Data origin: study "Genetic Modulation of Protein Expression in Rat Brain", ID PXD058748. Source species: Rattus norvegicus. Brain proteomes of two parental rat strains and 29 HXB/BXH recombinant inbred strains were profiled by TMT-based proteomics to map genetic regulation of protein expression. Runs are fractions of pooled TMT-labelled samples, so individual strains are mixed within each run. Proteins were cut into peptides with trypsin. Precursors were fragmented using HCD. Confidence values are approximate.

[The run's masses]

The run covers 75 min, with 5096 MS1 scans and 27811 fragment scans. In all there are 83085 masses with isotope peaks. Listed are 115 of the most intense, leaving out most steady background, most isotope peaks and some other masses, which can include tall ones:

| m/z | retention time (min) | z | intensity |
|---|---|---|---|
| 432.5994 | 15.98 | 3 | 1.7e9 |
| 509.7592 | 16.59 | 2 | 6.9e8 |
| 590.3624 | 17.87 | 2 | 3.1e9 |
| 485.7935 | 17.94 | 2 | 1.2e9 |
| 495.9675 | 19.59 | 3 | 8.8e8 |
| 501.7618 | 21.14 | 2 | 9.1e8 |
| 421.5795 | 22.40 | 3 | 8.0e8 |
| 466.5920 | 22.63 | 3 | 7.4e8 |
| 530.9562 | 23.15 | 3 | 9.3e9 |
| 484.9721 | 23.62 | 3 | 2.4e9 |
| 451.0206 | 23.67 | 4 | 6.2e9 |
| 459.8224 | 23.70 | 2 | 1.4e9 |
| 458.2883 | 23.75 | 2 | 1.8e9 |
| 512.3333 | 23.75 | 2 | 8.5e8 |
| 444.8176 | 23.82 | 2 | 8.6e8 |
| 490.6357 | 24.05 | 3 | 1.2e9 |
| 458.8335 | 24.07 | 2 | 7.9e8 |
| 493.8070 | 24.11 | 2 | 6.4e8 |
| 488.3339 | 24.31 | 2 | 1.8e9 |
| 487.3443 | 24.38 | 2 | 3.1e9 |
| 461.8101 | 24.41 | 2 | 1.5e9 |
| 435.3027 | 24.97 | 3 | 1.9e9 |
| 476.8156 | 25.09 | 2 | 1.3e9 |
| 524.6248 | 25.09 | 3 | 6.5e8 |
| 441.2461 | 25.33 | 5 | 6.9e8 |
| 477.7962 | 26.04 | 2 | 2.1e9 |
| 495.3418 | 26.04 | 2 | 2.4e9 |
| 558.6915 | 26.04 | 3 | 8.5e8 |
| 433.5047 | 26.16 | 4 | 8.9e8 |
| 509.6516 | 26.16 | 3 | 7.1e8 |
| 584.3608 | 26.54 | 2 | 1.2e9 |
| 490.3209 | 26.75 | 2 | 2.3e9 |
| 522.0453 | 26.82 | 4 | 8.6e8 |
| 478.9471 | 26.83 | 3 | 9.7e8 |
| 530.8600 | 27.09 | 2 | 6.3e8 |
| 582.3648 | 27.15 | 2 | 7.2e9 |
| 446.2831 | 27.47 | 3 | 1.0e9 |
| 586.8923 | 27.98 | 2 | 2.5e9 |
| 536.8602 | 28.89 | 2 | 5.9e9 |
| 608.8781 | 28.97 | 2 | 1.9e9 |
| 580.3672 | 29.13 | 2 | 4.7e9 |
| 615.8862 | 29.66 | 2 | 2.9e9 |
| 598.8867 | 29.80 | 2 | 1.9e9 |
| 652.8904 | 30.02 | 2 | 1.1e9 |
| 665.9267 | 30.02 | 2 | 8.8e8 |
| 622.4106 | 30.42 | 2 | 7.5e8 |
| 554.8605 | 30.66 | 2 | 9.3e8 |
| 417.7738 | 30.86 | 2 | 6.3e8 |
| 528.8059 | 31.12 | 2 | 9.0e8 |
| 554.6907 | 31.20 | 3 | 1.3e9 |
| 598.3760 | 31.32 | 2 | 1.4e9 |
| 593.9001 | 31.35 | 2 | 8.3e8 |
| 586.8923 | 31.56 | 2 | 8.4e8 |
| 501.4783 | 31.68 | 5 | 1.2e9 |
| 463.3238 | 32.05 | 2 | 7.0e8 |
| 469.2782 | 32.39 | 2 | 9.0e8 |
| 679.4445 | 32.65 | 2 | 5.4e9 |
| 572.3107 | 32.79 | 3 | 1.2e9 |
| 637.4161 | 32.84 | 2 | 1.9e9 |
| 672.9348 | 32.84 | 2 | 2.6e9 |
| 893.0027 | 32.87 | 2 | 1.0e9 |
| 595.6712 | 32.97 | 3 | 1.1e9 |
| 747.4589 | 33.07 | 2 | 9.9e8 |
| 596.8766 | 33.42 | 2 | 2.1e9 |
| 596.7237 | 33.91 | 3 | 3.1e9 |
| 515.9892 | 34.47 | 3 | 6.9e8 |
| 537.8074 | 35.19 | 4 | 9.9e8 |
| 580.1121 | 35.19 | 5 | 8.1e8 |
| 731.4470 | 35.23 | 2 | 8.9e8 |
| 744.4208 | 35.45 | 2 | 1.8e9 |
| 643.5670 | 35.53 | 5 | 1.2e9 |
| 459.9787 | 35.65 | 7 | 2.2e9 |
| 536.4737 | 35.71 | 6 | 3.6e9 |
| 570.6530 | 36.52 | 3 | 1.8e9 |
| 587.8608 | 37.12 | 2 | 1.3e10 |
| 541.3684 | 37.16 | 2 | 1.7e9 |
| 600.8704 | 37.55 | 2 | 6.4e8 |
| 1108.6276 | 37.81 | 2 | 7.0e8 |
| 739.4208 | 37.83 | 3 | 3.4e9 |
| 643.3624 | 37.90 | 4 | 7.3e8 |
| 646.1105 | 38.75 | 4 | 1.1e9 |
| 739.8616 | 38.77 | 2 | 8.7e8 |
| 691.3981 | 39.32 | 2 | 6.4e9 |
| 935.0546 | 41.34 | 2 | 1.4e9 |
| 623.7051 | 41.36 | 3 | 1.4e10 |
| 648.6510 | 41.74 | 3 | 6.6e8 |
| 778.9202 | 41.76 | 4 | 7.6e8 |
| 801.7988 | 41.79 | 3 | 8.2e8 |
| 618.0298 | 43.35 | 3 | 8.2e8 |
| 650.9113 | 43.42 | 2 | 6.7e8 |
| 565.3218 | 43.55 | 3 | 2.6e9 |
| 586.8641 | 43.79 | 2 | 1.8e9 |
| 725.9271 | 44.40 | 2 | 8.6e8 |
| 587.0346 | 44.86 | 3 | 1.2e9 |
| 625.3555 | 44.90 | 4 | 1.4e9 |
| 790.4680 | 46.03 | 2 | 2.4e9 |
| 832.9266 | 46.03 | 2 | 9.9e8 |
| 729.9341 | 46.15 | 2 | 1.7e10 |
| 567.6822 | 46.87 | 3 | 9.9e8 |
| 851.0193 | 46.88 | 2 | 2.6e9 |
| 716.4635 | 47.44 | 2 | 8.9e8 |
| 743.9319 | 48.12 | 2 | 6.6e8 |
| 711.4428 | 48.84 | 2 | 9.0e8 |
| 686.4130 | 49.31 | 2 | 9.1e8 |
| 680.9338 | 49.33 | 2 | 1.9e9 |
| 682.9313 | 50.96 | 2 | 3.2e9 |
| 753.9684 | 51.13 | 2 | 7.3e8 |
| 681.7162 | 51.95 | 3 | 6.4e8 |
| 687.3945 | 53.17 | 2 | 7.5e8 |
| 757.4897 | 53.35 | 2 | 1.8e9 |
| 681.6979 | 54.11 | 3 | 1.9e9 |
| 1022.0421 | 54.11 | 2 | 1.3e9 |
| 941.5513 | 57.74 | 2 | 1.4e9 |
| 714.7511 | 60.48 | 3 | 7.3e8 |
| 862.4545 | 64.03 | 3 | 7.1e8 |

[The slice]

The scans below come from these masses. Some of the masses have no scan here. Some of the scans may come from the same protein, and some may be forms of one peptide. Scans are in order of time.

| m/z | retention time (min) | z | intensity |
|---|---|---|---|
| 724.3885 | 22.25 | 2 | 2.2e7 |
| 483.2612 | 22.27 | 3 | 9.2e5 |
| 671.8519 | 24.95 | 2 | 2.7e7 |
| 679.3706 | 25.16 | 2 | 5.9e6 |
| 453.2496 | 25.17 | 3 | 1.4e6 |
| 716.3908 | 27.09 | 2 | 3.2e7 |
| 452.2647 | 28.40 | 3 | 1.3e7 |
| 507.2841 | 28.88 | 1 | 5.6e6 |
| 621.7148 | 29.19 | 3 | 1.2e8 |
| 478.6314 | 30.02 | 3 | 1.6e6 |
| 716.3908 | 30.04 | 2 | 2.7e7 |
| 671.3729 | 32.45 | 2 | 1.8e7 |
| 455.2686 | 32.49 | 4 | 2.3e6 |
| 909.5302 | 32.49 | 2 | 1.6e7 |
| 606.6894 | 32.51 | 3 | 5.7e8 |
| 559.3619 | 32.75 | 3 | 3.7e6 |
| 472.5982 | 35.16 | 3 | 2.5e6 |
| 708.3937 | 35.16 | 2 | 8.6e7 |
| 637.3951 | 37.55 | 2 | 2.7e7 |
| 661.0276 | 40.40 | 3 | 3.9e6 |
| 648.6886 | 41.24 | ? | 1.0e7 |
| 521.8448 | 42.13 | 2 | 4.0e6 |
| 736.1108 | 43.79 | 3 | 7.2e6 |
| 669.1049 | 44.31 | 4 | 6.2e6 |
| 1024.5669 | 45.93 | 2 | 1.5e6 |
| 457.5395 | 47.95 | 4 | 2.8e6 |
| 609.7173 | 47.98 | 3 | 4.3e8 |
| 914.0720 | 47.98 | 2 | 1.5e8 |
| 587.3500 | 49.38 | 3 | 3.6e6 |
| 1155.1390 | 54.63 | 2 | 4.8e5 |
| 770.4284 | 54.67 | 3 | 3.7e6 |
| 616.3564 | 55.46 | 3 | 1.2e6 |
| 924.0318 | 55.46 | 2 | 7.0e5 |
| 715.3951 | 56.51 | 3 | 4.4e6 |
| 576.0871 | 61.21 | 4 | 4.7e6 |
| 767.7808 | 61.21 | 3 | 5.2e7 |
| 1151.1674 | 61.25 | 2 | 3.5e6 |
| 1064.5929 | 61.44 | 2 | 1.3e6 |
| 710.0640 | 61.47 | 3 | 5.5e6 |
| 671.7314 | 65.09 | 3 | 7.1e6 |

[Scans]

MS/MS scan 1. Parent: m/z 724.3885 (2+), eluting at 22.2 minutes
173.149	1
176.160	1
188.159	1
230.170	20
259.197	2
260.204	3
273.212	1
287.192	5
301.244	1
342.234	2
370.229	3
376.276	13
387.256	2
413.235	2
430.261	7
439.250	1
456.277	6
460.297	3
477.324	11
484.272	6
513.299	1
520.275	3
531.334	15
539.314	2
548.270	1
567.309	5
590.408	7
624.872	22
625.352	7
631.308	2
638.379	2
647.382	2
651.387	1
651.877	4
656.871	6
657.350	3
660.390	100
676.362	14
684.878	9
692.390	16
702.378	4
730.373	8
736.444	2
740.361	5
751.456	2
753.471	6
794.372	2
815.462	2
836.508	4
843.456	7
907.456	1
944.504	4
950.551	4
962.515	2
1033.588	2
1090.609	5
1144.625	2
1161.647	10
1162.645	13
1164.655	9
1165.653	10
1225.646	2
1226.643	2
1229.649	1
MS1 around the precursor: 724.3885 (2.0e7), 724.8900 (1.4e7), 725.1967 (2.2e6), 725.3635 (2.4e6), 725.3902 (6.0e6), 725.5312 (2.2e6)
Plausible peptides:
1. (tmt)-GM(ox)NM(ox)YLTK(tmt) [very likely]
From: Aminopeptidase (Npepps, F1M9V7)
Labelled peaks: 230.170 tag ion | 692.390 precursor-CH4SO++ | 376.276 y1 | 477.324 y2 | 590.408 y3 | 753.471 y4 | 484.272 b3-CH4SO | 287.192 b1 | 836.508 y5-CH4SO | 950.551 y6-CH4SO | 370.229 b2-CH4SO | 520.275 a3 | 460.297 y2-NH3 | 794.372 b5-CH4SO | 631.308 b4-CH4SO | 259.197 a1 | 736.444 y4-NH3 | 907.456 b6-CH4SO | 548.270 b3

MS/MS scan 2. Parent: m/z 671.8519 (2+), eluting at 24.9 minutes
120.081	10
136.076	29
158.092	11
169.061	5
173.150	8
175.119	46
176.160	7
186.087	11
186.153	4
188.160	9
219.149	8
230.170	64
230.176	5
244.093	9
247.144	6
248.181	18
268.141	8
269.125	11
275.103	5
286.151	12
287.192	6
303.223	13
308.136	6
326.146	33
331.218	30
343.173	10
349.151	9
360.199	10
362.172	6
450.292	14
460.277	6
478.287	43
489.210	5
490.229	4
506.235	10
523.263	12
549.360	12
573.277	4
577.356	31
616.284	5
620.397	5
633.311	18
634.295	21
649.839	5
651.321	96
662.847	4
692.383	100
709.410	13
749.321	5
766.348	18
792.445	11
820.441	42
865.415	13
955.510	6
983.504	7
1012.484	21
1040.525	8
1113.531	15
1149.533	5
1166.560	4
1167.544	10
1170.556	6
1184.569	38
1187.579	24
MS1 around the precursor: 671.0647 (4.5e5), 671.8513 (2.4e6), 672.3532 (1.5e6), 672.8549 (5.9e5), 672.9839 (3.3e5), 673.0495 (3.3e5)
Plausible peptides:
1. (tmt)-TFVDQYGQR [near certain]
From: Calbindin (Calb1, P07171)
Labelled peaks: 692.383 b4 | 651.321 y5 | 230.170 tag ion | 175.119 y1 | 478.287 b2 | 820.441 b5 | 577.356 b3 | 331.218 b1 | 136.076 imm. Y | 1012.484 y8 | 634.295 y5-NH3 | 766.348 y6 | 450.292 a2 | 303.223 a1 | 865.415 y7 | 286.151 y2-NH3 | 523.263 y4 | 549.360 a3 | 158.092 y1-NH3 | 792.445 a5 | 186.087 int(GQ) | 506.235 y4-NH3 | 343.173 y3-NH3 | 120.081 imm. F | 360.199 y3 | 244.093 int(DQ) | 349.151 int(QYG) | 219.149 int(FV-CO) | 1040.525 b7 | 983.504 b6 | 362.172 int(FVD) | 247.144 int(FV) | 955.510 a6 | 460.277 b2-H2O | 749.321 y6-NH3 | 490.229 int(FVDQ) | 662.847 precursor-H2O++

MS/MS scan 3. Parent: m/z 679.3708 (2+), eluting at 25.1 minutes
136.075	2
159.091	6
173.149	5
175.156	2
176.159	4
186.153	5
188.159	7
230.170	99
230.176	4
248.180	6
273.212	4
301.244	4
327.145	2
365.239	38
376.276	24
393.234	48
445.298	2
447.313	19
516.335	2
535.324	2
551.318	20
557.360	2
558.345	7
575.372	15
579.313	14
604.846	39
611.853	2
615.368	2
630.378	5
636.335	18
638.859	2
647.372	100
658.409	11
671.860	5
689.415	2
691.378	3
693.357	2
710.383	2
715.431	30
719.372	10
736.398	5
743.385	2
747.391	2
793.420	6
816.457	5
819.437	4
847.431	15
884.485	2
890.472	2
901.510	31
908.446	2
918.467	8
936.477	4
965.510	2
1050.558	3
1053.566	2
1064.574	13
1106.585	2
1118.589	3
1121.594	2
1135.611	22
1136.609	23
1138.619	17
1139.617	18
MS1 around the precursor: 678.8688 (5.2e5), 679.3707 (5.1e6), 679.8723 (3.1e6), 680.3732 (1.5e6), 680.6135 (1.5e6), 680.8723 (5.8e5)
Plausible peptides:
1. (tmt)-YWGM(ox)QAK(tmt) [near certain]
From: Membrane-associated phosphatidylinositol transfer protein 1 (Pitpnm1, Q5U2N3)
Labelled peaks: 647.372 precursor-CH4SO++ | 230.170 tag ion | 393.234 b1 | 365.239 a1 | 901.510 y6-CH4SO | 715.431 y5-CH4SO | 376.276 y1 | 551.318 a2 | 447.313 y2 | 636.335 b3 | 575.372 y3 | 847.431 b5-CH4SO | 579.313 b2 | 658.409 y4-CH4SO | 719.372 b4-CH4SO | 918.467 b6-CH4SO | 558.345 y3-NH3 | 159.091 imm. W | 557.360 y3-H2O | 136.075 imm. Y | 965.510 y6

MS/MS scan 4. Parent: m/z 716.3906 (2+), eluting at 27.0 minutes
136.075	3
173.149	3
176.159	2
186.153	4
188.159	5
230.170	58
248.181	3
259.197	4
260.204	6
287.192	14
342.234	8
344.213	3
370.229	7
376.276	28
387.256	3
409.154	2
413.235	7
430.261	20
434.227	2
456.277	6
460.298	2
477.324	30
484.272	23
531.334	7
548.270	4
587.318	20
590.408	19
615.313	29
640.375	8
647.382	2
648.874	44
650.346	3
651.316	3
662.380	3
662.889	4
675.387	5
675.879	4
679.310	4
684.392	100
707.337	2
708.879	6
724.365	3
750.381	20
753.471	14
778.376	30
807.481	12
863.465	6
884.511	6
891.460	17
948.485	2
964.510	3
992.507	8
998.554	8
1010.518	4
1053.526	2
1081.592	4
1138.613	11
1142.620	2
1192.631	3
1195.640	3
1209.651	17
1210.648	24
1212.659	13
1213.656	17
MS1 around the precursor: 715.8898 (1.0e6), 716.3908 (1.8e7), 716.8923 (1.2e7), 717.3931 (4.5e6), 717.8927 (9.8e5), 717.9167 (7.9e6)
Relative to scan 1, the neutral mass is about 16.00 Da lighter. Shared peaks include scan 1's b1, b3, y1, y2, y3 and y4.
Plausible peptides:
1. (tmt)-GM(ox)NMYLTK(tmt) [near certain]
From: Aminopeptidase (Npepps, F1M9V7)
Labelled peaks: 684.392 precursor-CH4SO++ | 230.170 tag ion | 778.376 b5-CH4SO | 477.324 y2 | 615.313 b4-CH4SO | 376.276 y1 | 484.272 b3-CH4SO | 590.408 y3 | 891.460 b6-CH4SO | 753.471 y4 | 287.192 b1 | 992.507 b7-CH4SO | 998.554 y6 | 370.229 b2-CH4SO | 884.511 y5 | 259.197 a1 | 548.270 b3 | 1081.592 y7-CH4SO | 679.310 b4 | 136.075 imm. Y | 651.316 a4 | 434.227 b2 | 460.298 y2-NH3

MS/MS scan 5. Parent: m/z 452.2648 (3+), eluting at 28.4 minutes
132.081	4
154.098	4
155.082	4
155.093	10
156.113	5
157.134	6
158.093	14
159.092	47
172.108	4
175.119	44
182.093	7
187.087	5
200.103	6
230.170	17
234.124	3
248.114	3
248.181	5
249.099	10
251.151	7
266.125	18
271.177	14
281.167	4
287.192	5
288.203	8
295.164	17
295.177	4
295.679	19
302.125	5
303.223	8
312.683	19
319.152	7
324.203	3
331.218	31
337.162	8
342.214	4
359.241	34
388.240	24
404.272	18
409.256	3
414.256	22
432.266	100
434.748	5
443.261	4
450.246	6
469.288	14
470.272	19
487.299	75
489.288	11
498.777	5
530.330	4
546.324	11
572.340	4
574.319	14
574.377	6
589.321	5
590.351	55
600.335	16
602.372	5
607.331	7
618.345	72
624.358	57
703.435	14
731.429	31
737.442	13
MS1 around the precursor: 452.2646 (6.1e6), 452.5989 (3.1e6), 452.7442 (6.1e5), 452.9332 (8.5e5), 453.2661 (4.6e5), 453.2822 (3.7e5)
Plausible peptides:
1. (tmt)-TTWLHQALR [near certain]
From: C-terminal-binding protein 1 (Ctbp1, Q9Z2F5)
Labelled peaks: 432.266 b2 | 487.299 y4 | 618.345 b3 | 624.358 y5 | 590.351 a3 | 159.092 imm. W | 175.119 y1 | 359.241 y3 | 331.218 b1 | 731.429 b4 | 414.256 b2-H2O | 312.683 y5++ | 470.272 y4-NH3 | 266.125 int(HQ) | 404.272 a2 | 230.170 tag ion | 600.335 b3-H2O | 158.093 y1-NH3 | 271.177 y2-NH3 | 469.288 y4-H2O | 703.435 a4 | 737.442 y6 | 288.203 y2 | 303.223 a1 | 337.162 int(HQA) | 251.151 int(LH) | 607.331 y5-NH3 | 450.246 int(LHQA) | 200.103 int(QA) | 434.748 b5++ | 498.777 b6++ | 342.214 y3-NH3 | 172.108 int(QA-CO)

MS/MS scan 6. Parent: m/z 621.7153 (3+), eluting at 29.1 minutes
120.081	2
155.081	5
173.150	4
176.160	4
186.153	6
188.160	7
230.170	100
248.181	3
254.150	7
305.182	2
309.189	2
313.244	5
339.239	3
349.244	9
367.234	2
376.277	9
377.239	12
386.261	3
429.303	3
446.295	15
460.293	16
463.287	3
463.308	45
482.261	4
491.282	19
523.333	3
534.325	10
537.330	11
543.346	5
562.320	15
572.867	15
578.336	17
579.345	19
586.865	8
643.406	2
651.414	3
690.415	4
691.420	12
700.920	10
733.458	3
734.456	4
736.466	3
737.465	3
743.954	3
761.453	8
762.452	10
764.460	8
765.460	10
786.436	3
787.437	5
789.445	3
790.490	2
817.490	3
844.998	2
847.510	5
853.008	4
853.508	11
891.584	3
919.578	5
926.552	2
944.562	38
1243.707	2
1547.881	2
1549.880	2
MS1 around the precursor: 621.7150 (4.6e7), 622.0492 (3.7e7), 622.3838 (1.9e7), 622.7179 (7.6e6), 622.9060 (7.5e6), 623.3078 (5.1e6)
Plausible peptides:
1. (tmt)-FNAK(tmt)PGVIDSK(tmt) [near certain]
From: Disks large homolog 2 (Dlg2, Q63622)
Labelled peaks: 230.170 tag ion | 463.308 y2 | 944.562 y7 | 491.282 b2 | 578.336 y3 | 460.293 b4++ | 562.320 b3 | 377.239 b1 | 691.420 y4 | 537.330 b6++ | 534.325 a3 | 700.920 b9++ | 376.277 y1 | 349.244 a1 | 586.865 b7++ | 254.150 int(PGV) | 847.510 y6 | 155.081 int(PG) | 543.346 int(NAK(tmt)) | 919.578 b4 | 482.261 int(PGVID) | 463.287 a2 | 429.303 int(AK(tmt)) | 891.584 a4 | 743.954 y10++ | 651.414 y8++ | 643.406 b8++ | 790.490 y5 | 926.552 y7-H2O | 120.081 imm. F | 367.234 int(PGVI)

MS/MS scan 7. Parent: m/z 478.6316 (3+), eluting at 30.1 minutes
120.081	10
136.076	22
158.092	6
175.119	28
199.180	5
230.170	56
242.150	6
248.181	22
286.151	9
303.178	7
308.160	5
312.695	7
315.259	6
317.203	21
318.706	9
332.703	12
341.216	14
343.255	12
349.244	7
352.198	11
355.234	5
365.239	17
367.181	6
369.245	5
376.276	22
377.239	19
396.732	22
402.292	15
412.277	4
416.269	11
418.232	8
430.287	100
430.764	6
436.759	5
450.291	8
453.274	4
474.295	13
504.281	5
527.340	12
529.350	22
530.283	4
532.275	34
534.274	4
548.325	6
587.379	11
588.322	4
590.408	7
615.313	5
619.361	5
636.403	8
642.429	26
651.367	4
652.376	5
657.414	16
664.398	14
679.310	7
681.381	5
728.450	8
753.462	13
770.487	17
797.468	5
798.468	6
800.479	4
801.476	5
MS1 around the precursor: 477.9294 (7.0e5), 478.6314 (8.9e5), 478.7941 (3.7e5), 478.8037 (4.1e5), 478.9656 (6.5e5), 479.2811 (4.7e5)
Plausible peptides:
1. (tmt)-SLPHQLLLQR [near certain]
From: SH3 and multiple ankyrin repeat domains protein 3 (Shank3, Q9JLU4)
Labelled peaks: 430.287 b2 | 230.170 tag ion | 175.119 y1 | 642.429 y5 | 529.350 y4 | 396.732 b5++ | 317.203 b1 | 770.487 y6 | 402.292 a2 | 664.398 b4 | 753.462 y6-NH3 | 332.703 b4++ | 527.340 b3 | 286.151 y2-NH3 | 636.403 a4 | 303.178 y2 | 242.150 int(QL) | 158.092 y1-NH3 | 355.234 int(QLL) | 412.277 b2-H2O | 453.274 b6++

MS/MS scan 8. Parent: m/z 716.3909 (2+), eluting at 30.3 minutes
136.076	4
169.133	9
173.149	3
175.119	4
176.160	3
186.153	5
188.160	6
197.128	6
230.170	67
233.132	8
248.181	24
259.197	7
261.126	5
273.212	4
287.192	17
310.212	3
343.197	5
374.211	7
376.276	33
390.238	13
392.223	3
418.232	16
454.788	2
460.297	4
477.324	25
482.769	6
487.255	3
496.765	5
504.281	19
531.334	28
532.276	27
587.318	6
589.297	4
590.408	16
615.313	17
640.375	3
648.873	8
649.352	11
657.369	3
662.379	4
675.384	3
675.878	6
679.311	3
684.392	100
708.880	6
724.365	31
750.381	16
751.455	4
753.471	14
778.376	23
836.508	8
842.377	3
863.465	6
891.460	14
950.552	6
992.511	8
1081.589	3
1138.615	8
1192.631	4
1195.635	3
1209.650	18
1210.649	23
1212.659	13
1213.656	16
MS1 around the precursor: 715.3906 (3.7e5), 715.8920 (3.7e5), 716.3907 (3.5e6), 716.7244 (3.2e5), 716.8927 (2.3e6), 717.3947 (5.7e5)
Same precursor as scan 4, but 3 min later. A modification may sit on another residue here, which would move the fragments between the two sites. Recurring here: scan 4's b1, b4, y1, y2, y3 and y4.
Plausible peptides:
1. (tmt)-GMNM(ox)YLTK(tmt) [near certain]
From: Aminopeptidase (Npepps, F1M9V7)
Labelled peaks: 684.392 precursor-CH4SO++ | 230.170 tag ion | 376.276 y1 | 532.276 b3 | 477.324 y2 | 778.376 b5-CH4SO | 504.281 a3 | 287.192 b1 | 615.313 b4-CH4SO | 418.232 b2 | 590.408 y3 | 891.460 b6-CH4SO | 753.471 y4 | 390.238 a2 | 836.508 y5-CH4SO | 992.511 b7-CH4SO | 259.197 a1 | 950.552 y6-CH4SO | 136.076 imm. Y | 460.297 y2-NH3 | 1081.589 y7-CH4SO | 679.311 b4 | 842.377 b5

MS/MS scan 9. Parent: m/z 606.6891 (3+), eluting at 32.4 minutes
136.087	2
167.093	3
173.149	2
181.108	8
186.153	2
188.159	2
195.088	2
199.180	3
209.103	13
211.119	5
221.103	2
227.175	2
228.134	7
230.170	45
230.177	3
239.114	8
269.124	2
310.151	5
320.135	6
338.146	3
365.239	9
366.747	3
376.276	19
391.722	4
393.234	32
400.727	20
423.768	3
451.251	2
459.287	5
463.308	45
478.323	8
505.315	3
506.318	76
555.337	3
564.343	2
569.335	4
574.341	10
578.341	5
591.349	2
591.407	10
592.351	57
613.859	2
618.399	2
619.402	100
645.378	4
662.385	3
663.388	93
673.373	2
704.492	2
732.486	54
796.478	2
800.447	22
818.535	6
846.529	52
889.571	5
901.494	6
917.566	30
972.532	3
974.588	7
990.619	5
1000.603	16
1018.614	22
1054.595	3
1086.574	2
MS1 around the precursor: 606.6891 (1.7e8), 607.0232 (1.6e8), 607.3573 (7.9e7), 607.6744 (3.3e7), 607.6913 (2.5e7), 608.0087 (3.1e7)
Plausible peptides:
1. (tmt)-YLILNATHAESK(tmt) [near certain]
From: 14-3-3 protein beta/alpha (Ywhab, P35213)
Labelled peaks: 619.402 b3 | 663.388 y4 | 506.318 b2 | 592.351 y3 | 732.486 b4 | 846.529 b5 | 230.170 tag ion | 463.308 y2 | 393.234 b1 | 917.566 b6 | 800.447 y5 | 1018.614 b7 | 400.727 y5++ | 376.276 y1 | 1000.603 b7-H2O | 209.103 int(HA) | 574.341 y3-H2O | 591.407 a3 | 365.239 a1 | 478.323 a2 | 239.114 int(TH) | 181.108 int(HA-CO) | 228.134 int(LN) | 901.494 y6 | 818.535 a5 | 320.135 int(HAE-H2O) | 990.619 a7 | 310.151 int(ATH) | 578.341 b8++ | 211.119 int(TH-CO) | 889.571 a6 | 391.722 y5-H2O++ | 645.378 y4-H2O | 569.335 b8-H2O++ | 199.180 int(LI-CO) | 972.532 y7 | 338.146 int(HAE) | 227.175 int(LI) | 1086.574 y8 | 613.859 b9++ | 704.492 a4 | 451.251 y6++ | 221.103 int(TH-H2O)

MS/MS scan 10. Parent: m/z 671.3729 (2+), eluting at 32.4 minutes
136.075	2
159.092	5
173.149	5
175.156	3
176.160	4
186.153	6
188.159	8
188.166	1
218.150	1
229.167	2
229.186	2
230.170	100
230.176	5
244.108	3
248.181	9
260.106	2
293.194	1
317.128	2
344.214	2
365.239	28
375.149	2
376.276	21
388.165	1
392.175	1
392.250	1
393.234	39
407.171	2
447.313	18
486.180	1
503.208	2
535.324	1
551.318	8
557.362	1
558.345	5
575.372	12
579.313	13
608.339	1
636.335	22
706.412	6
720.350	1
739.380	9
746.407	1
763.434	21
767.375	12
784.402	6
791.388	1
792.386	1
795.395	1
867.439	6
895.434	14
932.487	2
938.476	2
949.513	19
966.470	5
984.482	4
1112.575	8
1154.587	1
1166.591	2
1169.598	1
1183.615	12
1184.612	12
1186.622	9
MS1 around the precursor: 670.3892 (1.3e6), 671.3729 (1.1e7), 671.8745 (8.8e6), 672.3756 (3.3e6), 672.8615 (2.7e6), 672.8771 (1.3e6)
Compared with scan 3, the neutral mass is about 16.00 Da lighter. Shared peaks include scan 3's b1, b2, b3, y1, y2 and y3. Shifted by that mass: that scan's y6 to 949.513.
Plausible peptides:
1. (tmt)-YWGMQAK(tmt) [near certain]
From: Membrane-associated phosphatidylinositol transfer protein 1 (Pitpnm1, Q5U2N3)
Labelled peaks: 230.170 tag ion | 393.234 b1 | 365.239 a1 | 636.335 b3 | 376.276 y1 | 763.434 y5 | 949.513 y6 | 447.313 y2 | 895.434 b5 | 579.313 b2 | 767.375 b4 | 575.372 y3 | 739.380 a4 | 551.318 a2 | 706.412 y4 | 867.439 a5 | 558.345 y3-NH3 | 159.092 imm. W | 966.470 b6 | 244.108 int(WG) | 932.487 y6-NH3 | 375.149 int(WGM) | 317.128 int(GMQ) | 503.208 int(WGMQ) | 136.075 imm. Y | 938.476 a6 | 260.106 int(MQ) | 388.165 int(GMQA) | 746.407 y5-NH3 | 557.362 y3-H2O | 608.339 a3

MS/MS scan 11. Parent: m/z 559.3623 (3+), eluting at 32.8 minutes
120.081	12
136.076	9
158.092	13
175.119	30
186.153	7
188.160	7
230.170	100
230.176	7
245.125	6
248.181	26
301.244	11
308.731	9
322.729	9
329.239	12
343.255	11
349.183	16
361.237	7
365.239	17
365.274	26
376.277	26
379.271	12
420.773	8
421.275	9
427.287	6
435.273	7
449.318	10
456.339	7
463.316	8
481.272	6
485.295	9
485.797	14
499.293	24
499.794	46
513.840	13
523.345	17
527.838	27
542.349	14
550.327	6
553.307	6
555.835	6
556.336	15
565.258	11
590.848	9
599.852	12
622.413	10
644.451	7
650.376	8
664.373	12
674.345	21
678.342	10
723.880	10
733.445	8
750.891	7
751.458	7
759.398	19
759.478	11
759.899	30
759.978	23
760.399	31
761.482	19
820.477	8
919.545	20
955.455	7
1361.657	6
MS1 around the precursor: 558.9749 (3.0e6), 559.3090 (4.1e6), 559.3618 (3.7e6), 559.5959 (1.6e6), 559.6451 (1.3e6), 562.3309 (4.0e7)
Plausible peptides:
1. (tmt)-GK(tmt)LPAEVFK(tmt) [near certain]
From: Polynucleotide kinase 3'-phosphatase (Pnkp, A0A0G2JUH4)
Labelled peaks: 230.170 tag ion | 527.838 b6++ | 376.277 y1 | 919.545 y6 | 523.345 y2 | 379.271 b3++ | 120.081 imm. F | 622.413 y3 | 322.729 b2++ | 463.316 b5++ | 733.445 y4-H2O | 751.458 y4 | 644.451 b2

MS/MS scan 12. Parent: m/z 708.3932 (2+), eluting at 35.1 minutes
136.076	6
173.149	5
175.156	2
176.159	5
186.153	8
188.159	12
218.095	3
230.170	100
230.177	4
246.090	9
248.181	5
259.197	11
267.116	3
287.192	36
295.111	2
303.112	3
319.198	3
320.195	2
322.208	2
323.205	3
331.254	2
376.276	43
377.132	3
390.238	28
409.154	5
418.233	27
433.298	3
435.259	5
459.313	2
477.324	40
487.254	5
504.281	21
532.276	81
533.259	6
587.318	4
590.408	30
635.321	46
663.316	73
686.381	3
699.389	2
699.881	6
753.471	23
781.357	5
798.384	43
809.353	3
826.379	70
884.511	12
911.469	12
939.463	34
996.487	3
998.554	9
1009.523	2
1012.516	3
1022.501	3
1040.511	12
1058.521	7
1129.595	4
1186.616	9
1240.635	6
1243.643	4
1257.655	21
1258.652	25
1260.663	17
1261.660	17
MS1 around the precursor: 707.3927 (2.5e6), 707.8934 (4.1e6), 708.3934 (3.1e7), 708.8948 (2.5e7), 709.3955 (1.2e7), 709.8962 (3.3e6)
Against scan 4, the neutral mass is about 15.99 Da lighter. Recurring here: scan 4's b1, y1, y2, y3, y4, y5 and y6. Shifted by that mass: that scan's b2 to 418.233, b3 to 532.276, b4 to 663.316.
Plausible peptides:
1. (tmt)-GMNMYLTK(tmt) [near certain]
From: Aminopeptidase (Npepps, F1M9V7)
Labelled peaks: 230.170 tag ion | 532.276 b3 | 663.316 b4 | 826.379 b5 | 635.321 a4 | 798.384 a5 | 376.276 y1 | 477.324 y2 | 287.192 b1 | 939.463 b6 | 590.408 y3 | 390.238 a2 | 418.233 b2 | 753.471 y4 | 504.281 a3 | 884.511 y5 | 1040.511 b7 | 911.469 a6 | 259.197 a1 | 246.090 int(MN) | 998.554 y6 | 699.881 precursor-NH3++ | 136.076 imm. Y | 409.154 int(NMY) | 1129.595 y7 | 377.132 int(MNM) | 1012.516 a7 | 809.353 b5-NH3 | 218.095 int(MN-CO) | 267.116 int(MY-CO) | 1022.501 b7-H2O | 699.389 precursor-H2O++ | 459.313 y2-H2O | 295.111 int(MY)

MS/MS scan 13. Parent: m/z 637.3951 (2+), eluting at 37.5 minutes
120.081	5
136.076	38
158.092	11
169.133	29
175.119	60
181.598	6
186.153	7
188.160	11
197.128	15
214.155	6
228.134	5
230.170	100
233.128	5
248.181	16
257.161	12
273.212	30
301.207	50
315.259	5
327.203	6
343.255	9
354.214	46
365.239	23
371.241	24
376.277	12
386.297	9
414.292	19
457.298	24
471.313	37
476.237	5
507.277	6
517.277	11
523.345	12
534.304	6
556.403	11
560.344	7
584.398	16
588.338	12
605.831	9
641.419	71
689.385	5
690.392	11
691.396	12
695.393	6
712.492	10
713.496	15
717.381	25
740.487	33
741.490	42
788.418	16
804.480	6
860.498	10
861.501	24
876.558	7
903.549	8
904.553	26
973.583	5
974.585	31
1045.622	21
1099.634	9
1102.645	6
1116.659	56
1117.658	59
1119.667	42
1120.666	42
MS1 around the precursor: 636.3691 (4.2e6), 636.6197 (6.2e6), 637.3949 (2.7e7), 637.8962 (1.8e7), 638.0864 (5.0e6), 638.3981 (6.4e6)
Plausible peptides:
1. (tmt)-ALGIGVYPVR [near certain]
From: Membrane-associated phosphatidylinositol transfer protein 1 (Pitpnm1, Q5U2N3)
Labelled peaks: 230.170 tag ion | 641.419 b5 | 175.119 y1 | 301.207 b1 | 354.214 y3-NH3 | 136.076 imm. Y | 471.313 b3 | 740.487 b6 | 273.212 a1 | 371.241 y3 | 414.292 b2 | 584.398 b4 | 257.161 y2-NH3 | 690.392 y6 | 517.277 y4-NH3 | 556.403 a4 | 158.092 y1-NH3 | 860.498 y8 | 712.492 a6 | 386.297 a2 | 903.549 b7 | 534.304 y4 | 327.203 int(GIGV) | 973.583 y9 | 228.134 int(GIG)

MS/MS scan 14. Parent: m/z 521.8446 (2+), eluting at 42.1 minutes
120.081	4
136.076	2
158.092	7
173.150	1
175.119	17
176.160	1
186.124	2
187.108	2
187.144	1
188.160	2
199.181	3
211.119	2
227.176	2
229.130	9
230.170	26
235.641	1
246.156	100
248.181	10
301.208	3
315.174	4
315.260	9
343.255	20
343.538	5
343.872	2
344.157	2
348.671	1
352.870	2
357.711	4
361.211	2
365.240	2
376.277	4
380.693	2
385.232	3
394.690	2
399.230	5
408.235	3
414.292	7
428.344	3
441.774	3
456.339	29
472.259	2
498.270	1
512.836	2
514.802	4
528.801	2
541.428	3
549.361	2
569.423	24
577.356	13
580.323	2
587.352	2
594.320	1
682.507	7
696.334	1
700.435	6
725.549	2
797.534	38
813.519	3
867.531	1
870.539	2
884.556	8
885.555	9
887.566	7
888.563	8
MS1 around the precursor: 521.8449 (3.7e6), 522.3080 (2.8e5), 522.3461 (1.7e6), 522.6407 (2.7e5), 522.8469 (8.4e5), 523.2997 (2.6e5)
Plausible peptides:
1. (tmt)-LLILDAR [near certain]
From: Phosphatidylinositol-3,5-bisphosphate 3-phosphatase MTMR3 (Mtmr3, Q5PQT2)
Labelled peaks: 246.156 y2 | 797.534 b5 | 456.339 b2 | 230.170 tag ion | 569.423 b3 | 343.255 b1 | 175.119 y1 | 229.130 y2-NH3 | 315.260 a1 | 158.092 y1-NH3 | 682.507 b4 | 700.435 y6 | 541.428 a3 | 428.344 a2 | 199.181 int(LI-CO) | 587.352 y5 | 344.157 y3-NH3 | 227.176 int(LI) | 512.836 precursor-H2O++

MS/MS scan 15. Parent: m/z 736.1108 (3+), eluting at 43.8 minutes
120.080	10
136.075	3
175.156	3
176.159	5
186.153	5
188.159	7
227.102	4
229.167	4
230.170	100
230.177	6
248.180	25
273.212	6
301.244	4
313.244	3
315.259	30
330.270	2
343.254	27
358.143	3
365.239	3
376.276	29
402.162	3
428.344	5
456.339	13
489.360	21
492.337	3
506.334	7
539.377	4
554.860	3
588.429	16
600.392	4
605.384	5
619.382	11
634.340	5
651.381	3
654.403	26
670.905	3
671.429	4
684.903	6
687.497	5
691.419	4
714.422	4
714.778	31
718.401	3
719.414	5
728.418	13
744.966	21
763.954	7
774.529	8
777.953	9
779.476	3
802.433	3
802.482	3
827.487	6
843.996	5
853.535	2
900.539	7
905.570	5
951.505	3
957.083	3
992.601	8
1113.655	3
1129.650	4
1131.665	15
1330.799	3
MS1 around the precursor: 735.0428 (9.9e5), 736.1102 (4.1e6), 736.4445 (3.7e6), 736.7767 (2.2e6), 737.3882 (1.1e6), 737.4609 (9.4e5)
Plausible peptides:
1. (tmt)-ILM(ox)DK(tmt)PEMSVVLK(tmt) [near certain]
From: Aminopeptidase (Npepps, F1M9V7)
Labelled peaks: 230.170 tag ion | 714.778 precursor-CH4SO+++ | 315.259 a1 | 376.276 y1 | 343.254 b1 | 654.403 b4-CH4SO | 744.966 y9++ | 489.360 y2 | 588.429 y3 | 1131.665 y8 | 456.339 b2 | 774.529 y5 | 428.344 a2 | 687.497 y4 | 905.570 y6 | 539.377 b3-CH4SO | 718.401 b4 | 358.143 int(PEM) | 651.381 b7++ | 1113.655 y8-H2O | 802.482 y10++

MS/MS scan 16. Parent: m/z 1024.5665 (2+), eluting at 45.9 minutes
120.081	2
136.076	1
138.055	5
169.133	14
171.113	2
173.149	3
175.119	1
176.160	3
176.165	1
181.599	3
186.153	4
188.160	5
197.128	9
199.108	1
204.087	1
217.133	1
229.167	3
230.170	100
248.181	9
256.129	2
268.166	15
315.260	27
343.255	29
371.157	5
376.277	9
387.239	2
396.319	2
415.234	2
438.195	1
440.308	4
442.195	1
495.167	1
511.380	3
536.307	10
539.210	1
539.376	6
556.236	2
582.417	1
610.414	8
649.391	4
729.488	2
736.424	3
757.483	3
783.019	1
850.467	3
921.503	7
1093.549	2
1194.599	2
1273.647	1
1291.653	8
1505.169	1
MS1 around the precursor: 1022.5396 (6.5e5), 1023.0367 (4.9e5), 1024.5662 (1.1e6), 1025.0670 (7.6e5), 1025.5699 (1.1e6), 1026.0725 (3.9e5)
Plausible peptides:
1. (tmt)-IPVAFPTGDANSLC(cam)K(tmt) [near certain]
From: DmX-like protein 1 (Dmxl1, A0A8I5ZU67)
Labelled peaks: 230.170 tag ion | 343.255 b1 | 315.260 a1 | 268.166 int(PVA) | 536.307 y2 | 376.277 y1 | 1291.653 y10 | 610.414 b4 | 921.503 y6 | 539.376 b3 | 371.157 int(PTGD) | 440.308 b2 | 649.391 y3 | 736.424 y4 | 850.467 y5 | 757.483 b5 | 511.380 a3 | 120.081 imm. F | 729.488 a5 | 1194.599 y9 | 415.234 int(PVAF) | 556.236 int(PTGDAN) | 1093.549 y8 | 256.129 int(PTG) | 442.195 int(PTGDA) | 582.417 a4 | 1273.647 y10-H2O

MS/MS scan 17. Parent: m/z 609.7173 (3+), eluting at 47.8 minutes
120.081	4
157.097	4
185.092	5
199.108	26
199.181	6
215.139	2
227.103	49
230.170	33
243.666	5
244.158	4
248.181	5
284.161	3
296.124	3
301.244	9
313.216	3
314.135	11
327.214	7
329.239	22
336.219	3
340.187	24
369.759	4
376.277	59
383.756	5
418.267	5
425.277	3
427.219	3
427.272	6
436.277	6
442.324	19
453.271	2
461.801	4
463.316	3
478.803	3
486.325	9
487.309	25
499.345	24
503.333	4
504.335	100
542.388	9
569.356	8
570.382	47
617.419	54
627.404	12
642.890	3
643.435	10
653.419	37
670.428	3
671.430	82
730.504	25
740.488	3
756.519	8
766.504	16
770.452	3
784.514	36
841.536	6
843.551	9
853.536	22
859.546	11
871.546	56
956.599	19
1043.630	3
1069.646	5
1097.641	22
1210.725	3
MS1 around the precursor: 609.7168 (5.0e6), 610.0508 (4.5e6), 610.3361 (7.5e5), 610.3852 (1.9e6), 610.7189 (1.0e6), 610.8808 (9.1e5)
Plausible peptides:
1. (tmt)-VLGATLSPELIQK(tmt) [near certain]
From: Aminopeptidase (Npepps, F1M9V7)
Labelled peaks: 504.335 y2 | 671.430 b5 | 376.277 y1 | 871.546 b7 | 617.419 y3 | 227.103 int(PE) | 570.382 b4 | 653.419 b5-H2O | 784.514 b6 | 230.170 tag ion | 199.108 int(PE-CO) | 730.504 y4 | 487.309 y2-NH3 | 340.187 int(PEL) | 499.345 b3 | 1097.641 b9 | 329.239 b1 | 853.536 b7-H2O | 956.599 y6 | 442.324 b2 | 766.504 b6-H2O | 314.135 int(SPE) | 859.546 y5 | 643.435 a5 | 542.388 a4 | 486.325 y2-H2O | 301.244 a1 | 843.551 a7 | 756.519 a6 | 841.536 y5-H2O | 1069.646 a9 | 185.092 int(SP) | 244.158 y2-NH3++ | 157.097 int(SP-CO) | 427.219 int(LSPE) | 478.803 y6++ | 1043.630 y7 | 1210.725 b10 | 296.124 int(SPE-H2O) | 215.139 int(TL) | 453.271 int(PELI)

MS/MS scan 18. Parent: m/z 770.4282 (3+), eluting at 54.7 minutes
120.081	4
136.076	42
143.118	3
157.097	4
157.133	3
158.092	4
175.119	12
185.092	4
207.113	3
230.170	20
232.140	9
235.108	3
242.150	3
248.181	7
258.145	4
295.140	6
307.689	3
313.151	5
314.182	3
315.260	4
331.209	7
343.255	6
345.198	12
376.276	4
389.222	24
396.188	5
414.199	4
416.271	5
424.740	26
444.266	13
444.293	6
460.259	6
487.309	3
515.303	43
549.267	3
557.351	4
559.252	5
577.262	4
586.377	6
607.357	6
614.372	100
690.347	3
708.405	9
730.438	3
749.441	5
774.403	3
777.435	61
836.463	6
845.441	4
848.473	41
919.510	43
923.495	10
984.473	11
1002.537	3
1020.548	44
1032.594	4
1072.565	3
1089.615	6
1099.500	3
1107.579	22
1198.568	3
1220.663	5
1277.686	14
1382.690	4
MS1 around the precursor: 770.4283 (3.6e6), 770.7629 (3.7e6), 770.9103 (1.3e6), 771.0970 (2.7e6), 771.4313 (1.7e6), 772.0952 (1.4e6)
Plausible peptides:
1. (tmt)-DVAVYAALGLSPSQTYIVGR [near certain]
From: Membrane-associated phosphatidylinositol transfer protein 1 (Pitpnm1, Q5U2N3)
Labelled peaks: 614.372 b4 | 777.435 b5 | 1020.548 y9 | 515.303 b3 | 919.510 b7 | 136.076 imm. Y | 848.473 b6 | 1107.579 y10 | 230.170 tag ion | 1277.686 y12 | 444.266 b2 | 175.119 y1 | 345.198 b1 | 923.495 y8 | 708.405 y6 | 232.140 y2 | 331.209 y3 | 444.293 y4 | 586.377 a4 | 295.140 int(PSQ-H2O) | 607.357 y5 | 836.463 y7 | 1089.615 b9 | 1220.663 y11 | 313.151 int(PSQ) | 416.271 a2 | 749.441 a5 | 157.097 int(VG) | 258.145 int(GLS) | 185.092 int(SP) | 577.262 int(PSQTY) | 1032.594 b8 | 414.199 int(PSQT) | 158.092 y1-NH3 | 1002.537 y9-H2O | 235.108 int(YA) | 690.347 int(PSQTYI) | 314.182 y3-NH3 | 487.309 a3 | 242.150 int(ALG) | 207.113 int(YA-CO)

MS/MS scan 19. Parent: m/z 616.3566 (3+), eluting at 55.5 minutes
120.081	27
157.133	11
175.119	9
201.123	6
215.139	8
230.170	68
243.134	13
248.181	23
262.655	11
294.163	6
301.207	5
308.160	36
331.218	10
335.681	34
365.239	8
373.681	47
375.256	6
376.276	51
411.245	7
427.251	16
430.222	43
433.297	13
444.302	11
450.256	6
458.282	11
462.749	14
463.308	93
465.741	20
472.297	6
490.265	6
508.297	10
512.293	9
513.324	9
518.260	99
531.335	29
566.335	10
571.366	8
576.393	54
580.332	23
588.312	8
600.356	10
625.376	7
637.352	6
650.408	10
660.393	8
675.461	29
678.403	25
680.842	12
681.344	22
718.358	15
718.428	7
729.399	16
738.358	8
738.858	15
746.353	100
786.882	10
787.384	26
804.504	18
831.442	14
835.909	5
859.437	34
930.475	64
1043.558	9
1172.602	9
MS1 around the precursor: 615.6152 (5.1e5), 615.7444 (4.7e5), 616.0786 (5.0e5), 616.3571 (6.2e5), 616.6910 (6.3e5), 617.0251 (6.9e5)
Plausible peptides:
1. (tmt)-AGC(cam)PMLALEVLSK(tmt) [near certain]
From: DmX-like protein 1 (Dmxl1, A0A8I5ZU67)
Labelled peaks: 746.353 b5 | 518.260 b3 | 463.308 y2 | 230.170 tag ion | 930.475 b7 | 576.393 y3 | 376.276 y1 | 859.437 b6 | 675.461 y4 | 804.504 y5 | 718.358 a5 | 831.442 a6 | 243.134 int(LE) | 1172.602 b9 | 1043.558 b8 | 215.139 int(LE-CO) | 490.265 a3 | 201.123 int(LS) | 301.207 b1

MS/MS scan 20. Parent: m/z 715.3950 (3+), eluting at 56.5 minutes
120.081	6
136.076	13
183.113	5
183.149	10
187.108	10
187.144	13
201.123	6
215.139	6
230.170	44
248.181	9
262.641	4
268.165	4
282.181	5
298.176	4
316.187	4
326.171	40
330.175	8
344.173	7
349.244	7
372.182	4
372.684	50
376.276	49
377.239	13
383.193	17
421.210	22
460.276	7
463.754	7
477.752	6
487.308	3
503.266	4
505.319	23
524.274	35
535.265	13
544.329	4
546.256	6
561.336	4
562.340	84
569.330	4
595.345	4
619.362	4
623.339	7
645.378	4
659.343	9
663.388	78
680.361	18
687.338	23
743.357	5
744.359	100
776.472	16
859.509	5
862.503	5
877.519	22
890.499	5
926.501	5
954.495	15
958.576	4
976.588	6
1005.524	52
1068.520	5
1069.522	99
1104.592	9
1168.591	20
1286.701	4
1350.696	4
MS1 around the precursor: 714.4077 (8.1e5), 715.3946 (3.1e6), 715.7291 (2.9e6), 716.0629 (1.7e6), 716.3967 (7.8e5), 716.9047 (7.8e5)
Plausible peptides:
1. (tmt)-FM(ox)YGPLDVVTLTGEK(tmt) [near certain]
From: Membrane-associated phosphatidylinositol transfer protein 1 (Pitpnm1, Q5U2N3)
Labelled peaks: 744.359 b4 | 1069.522 b7 | 562.340 y3 | 663.388 y4 | 1005.524 b7-CH4SO | 376.276 y1 | 230.170 tag ion | 326.171 int(PLD) | 524.274 b2 | 505.319 y2 | 687.338 b3 | 877.519 y6 | 1168.591 b8 | 680.361 b4-CH4SO | 383.193 int(GPLD) | 776.472 y5 | 954.495 b6 | 187.144 int(TL-CO) | 136.076 imm. Y | 377.239 b1 | 659.343 a3 | 1104.592 b8-CH4SO | 460.276 b2-CH4SO | 623.339 b3-CH4SO | 349.244 a1 | 976.588 y7 | 201.123 int(VT) | 120.081 imm. F | 215.139 int(TL) | 890.499 b6-CH4SO | 859.509 y6-H2O | 183.113 int(VT-H2O) | 926.501 a6 | 298.176 int(TLT-H2O) | 645.378 y4-H2O | 316.187 int(TLT) | 958.576 y7-H2O | 1350.696 b10-H2O | 544.329 y3-H2O | 268.165 int(GPL) | 487.308 y2-H2O

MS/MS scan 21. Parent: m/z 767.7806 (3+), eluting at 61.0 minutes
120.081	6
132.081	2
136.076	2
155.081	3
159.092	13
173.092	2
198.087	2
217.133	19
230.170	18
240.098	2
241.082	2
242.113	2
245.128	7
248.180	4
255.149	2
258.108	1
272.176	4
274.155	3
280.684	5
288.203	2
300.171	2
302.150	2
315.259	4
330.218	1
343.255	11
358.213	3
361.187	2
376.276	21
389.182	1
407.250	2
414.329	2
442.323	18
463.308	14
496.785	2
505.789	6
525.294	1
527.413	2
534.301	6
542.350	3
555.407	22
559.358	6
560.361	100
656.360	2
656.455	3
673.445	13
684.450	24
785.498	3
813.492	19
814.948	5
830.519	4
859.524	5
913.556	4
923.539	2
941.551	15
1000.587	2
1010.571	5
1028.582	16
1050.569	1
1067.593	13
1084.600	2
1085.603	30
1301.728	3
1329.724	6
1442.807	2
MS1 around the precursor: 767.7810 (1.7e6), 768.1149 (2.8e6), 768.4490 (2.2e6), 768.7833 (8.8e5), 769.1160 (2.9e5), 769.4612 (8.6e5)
Plausible peptides:
1. (tmt)-LVIEEQSGPFIWIPSK(tmt) [near certain]
From: Disks large homolog 2 (Dlg2, Q63622)
Labelled peaks: 560.361 y3 | 1085.603 b8 | 684.450 b4 | 555.407 b3 | 376.276 y1 | 217.133 int(PF-CO) | 813.492 b5 | 230.170 tag ion | 442.323 b2 | 1028.582 b7 | 941.551 b6 | 463.308 y2 | 159.092 imm. W | 673.445 y4 | 1067.593 b8-H2O | 343.255 b1 | 245.128 int(PF) | 1329.724 b10 | 120.081 imm. F | 859.524 y5 | 280.684 y3++ | 1010.571 b7-H2O | 272.176 int(IW-CO) | 913.556 a6 | 315.259 a1 | 1301.728 a10 | 542.350 y3-H2O | 785.498 a5 | 155.081 int(GP) | 358.213 int(PFI) | 656.455 a4 | 242.113 int(SGP) | 240.098 int(EQ-H2O) | 300.171 int(IW) | 302.150 int(GPF) | 414.329 a2 | 1000.587 a7 | 923.539 b6-H2O | 527.413 a3 | 1442.807 b11 | 258.108 int(EQ) | 389.182 int(SGPF)

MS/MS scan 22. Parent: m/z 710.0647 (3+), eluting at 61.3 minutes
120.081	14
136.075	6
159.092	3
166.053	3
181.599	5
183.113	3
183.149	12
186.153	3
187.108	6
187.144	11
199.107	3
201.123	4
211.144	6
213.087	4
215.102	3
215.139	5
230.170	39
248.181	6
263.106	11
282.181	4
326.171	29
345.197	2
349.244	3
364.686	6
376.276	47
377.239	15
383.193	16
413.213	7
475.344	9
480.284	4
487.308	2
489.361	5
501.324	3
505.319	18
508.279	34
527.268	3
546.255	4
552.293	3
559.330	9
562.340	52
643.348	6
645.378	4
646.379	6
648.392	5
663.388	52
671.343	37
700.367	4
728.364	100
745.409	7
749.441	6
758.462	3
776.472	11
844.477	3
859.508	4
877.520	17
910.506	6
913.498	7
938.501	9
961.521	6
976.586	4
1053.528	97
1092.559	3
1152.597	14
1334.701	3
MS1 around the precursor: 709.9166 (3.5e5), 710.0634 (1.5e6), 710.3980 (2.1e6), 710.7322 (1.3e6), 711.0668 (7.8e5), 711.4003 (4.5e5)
Relative to scan 20, this peptide measures about 15.99 Da lighter. The peaks in common include scan 20's b1, y1, y2, y3, y4, y5, y6 and y7. Shifted by that mass: that scan's b2 to 508.279, b3 to 671.343, b4 to 728.364, b6 to 938.501, b7 to 1053.528.
Plausible peptides:
1. (tmt)-FMYGPLDVVTLTGEK(tmt) [near certain]
From: Membrane-associated phosphatidylinositol transfer protein 1 (Pitpnm1, Q5U2N3)
Labelled peaks: 728.364 b4 | 1053.528 b7 | 562.340 y3 | 663.388 y4 | 376.276 y1 | 230.170 tag ion | 671.343 b3 | 508.279 b2 | 326.171 int(PLD) | 505.319 y2 | 877.520 y6 | 383.193 int(GPLD) | 377.239 b1 | 120.081 imm. F | 1152.597 b8 | 183.149 int(PL-CO) | 187.144 int(TL-CO) | 776.472 y5 | 938.501 b6 | 187.108 int(DV-CO) | 136.075 imm. Y | 910.506 a6 | 643.348 a3 | 211.144 int(PL) | 215.139 int(TL) | 645.378 y4-H2O | 201.123 int(VT) | 480.284 a2 | 700.367 a4 | 976.586 y7 | 859.508 y6-H2O | 183.113 int(VT-H2O) | 349.244 a1 | 758.462 y5-H2O | 1334.701 b10-H2O | 215.102 int(DV) | 487.308 y2-H2O

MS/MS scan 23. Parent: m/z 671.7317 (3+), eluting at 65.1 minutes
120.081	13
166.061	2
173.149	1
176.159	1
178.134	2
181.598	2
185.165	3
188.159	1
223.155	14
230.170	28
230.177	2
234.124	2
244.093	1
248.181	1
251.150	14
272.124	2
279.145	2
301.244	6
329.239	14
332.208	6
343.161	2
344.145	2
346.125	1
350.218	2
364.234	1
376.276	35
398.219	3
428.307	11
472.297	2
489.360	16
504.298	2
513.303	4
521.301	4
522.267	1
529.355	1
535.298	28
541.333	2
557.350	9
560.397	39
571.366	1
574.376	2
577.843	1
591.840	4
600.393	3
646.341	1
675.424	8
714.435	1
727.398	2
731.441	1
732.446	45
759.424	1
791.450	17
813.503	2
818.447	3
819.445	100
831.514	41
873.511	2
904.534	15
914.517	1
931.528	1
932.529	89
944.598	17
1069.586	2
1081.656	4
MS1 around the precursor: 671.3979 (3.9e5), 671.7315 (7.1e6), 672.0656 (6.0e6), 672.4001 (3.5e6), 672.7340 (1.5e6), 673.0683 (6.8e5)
Plausible peptides:
1. (tmt)-VVEDFIHLVGDALK(tmt) [near certain]
From: Adhesion G protein-coupled receptor B2 (Adgrb2, D3ZN99)
Labelled peaks: 819.445 b5 | 932.529 b6 | 732.446 y5 | 831.514 y6 | 560.397 y3 | 376.276 y1 | 230.170 tag ion | 535.298 b7++ | 791.450 a5 | 944.598 y7 | 489.360 y2 | 904.534 a6 | 223.155 int(IH-CO) | 329.239 b1 | 251.150 int(IH) | 120.081 imm. F | 428.307 b2 | 557.350 b3 | 675.424 y4 | 301.244 a1 | 1081.656 y8 | 591.840 b8++ | 398.219 int(FIH) | 813.503 y6-H2O | 1069.586 b7 | 350.218 int(HLV) | 541.333 y8++ | 727.398 b11++ | 344.145 int(VED) | 272.124 int(VGD) | 343.161 int(VGDA) | 244.093 int(GDA) | 714.435 y5-H2O | 914.517 b6-H2O | 529.355 a3 | 364.234 int(IHL)

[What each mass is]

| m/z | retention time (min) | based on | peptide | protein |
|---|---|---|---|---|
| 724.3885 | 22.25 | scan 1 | (tmt)-GM(ox)NM(ox)YLTK(tmt) | Npepps |
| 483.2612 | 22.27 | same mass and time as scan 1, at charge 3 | (tmt)-GM(ox)NM(ox)YLTK(tmt) | Npepps |
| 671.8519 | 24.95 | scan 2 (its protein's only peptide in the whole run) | (tmt)-TFVDQYGQR | Calb1 (rests on one peptide) |
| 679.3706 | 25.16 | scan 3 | (tmt)-YWGM(ox)QAK(tmt) | Pitpnm1 |
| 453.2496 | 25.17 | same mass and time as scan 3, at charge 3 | (tmt)-YWGM(ox)QAK(tmt) | Pitpnm1 |
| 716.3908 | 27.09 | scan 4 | (tmt)-GM(ox)NMYLTK(tmt) | Npepps |
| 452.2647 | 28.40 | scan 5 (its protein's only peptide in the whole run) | (tmt)-TTWLHQALR | Ctbp1 (rests on one peptide) |
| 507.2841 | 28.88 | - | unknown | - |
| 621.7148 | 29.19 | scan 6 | (tmt)-FNAK(tmt)PGVIDSK(tmt) | Dlg2 |
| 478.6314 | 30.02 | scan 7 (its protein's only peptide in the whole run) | (tmt)-SLPHQLLLQR | Shank3 (rests on one peptide) |
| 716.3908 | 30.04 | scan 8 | (tmt)-GMNM(ox)YLTK(tmt) | Npepps |
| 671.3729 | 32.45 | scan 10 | (tmt)-YWGMQAK(tmt) | Pitpnm1 |
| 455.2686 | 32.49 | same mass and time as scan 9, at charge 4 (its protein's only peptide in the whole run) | (tmt)-YLILNATHAESK(tmt) | Ywhab (rests on one peptide) |
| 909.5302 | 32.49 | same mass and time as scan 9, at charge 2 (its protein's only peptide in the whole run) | (tmt)-YLILNATHAESK(tmt) | Ywhab (rests on one peptide) |
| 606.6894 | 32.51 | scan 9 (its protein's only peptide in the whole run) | (tmt)-YLILNATHAESK(tmt) | Ywhab (rests on one peptide) |
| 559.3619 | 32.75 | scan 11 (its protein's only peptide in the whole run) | (tmt)-GK(tmt)LPAEVFK(tmt) | Pnkp (rests on one peptide) |
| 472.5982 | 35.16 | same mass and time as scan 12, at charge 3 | (tmt)-GMNMYLTK(tmt) | Npepps |
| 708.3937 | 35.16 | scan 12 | (tmt)-GMNMYLTK(tmt) | Npepps |
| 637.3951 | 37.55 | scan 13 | (tmt)-ALGIGVYPVR | Pitpnm1 |
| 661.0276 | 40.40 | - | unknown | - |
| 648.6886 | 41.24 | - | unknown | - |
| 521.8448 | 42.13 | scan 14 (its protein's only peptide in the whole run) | (tmt)-LLILDAR | Mtmr3 (rests on one peptide) |
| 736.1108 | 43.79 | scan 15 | (tmt)-ILM(ox)DK(tmt)PEMSVVLK(tmt) | Npepps |
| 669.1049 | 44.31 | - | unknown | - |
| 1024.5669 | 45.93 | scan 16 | (tmt)-IPVAFPTGDANSLC(cam)K(tmt) | Dmxl1 |
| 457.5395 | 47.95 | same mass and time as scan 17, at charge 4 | (tmt)-VLGATLSPELIQK(tmt) | Npepps |
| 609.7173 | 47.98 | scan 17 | (tmt)-VLGATLSPELIQK(tmt) | Npepps |
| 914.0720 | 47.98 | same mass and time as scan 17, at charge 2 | (tmt)-VLGATLSPELIQK(tmt) | Npepps |
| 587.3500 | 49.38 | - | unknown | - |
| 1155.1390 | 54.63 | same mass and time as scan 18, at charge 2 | (tmt)-DVAVYAALGLSPSQTYIVGR | Pitpnm1 |
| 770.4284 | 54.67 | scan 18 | (tmt)-DVAVYAALGLSPSQTYIVGR | Pitpnm1 |
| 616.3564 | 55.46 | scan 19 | (tmt)-AGC(cam)PMLALEVLSK(tmt) | Dmxl1 |
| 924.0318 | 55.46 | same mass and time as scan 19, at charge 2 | (tmt)-AGC(cam)PMLALEVLSK(tmt) | Dmxl1 |
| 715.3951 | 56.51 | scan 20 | (tmt)-FM(ox)YGPLDVVTLTGEK(tmt) | Pitpnm1 |
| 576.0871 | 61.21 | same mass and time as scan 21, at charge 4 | (tmt)-LVIEEQSGPFIWIPSK(tmt) | Dlg2 |
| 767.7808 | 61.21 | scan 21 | (tmt)-LVIEEQSGPFIWIPSK(tmt) | Dlg2 |
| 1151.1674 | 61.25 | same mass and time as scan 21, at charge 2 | (tmt)-LVIEEQSGPFIWIPSK(tmt) | Dlg2 |
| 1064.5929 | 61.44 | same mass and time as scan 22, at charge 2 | (tmt)-FMYGPLDVVTLTGEK(tmt) | Pitpnm1 |
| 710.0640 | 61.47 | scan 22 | (tmt)-FMYGPLDVVTLTGEK(tmt) | Pitpnm1 |
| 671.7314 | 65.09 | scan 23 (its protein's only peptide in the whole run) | (tmt)-VVEDFIHLVGDALK(tmt) | Adgrb2 (rests on one peptide) |

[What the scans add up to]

- Scans 1, 4, 8, 12, 15 and 17: 3 peptides of Aminopeptidase (Npepps, F1M9V7). These scans cover residues 461-468, 560-572 and 783-795 of its 920 residues.
- Scans 3, 10, 13, 18, 20 and 22: 4 peptides of Membrane-associated phosphatidylinositol transfer protein 1 (Pitpnm1, Q5U2N3). These scans cover residues 199-205, 937-951, 988-997 and 1126-1145 of its 1242 residues.
- Scans 6 and 21: 2 peptides of Disks large homolog 2 (Dlg2, Q63622). These scans cover residues 615-625 and 834-849 of its 852 residues.
- Scans 16 and 19: 2 peptides of DmX-like protein 1 (Dmxl1, A0A8I5ZU67). These scans cover residues 530-544 and 1869-1881 of its 3064 residues.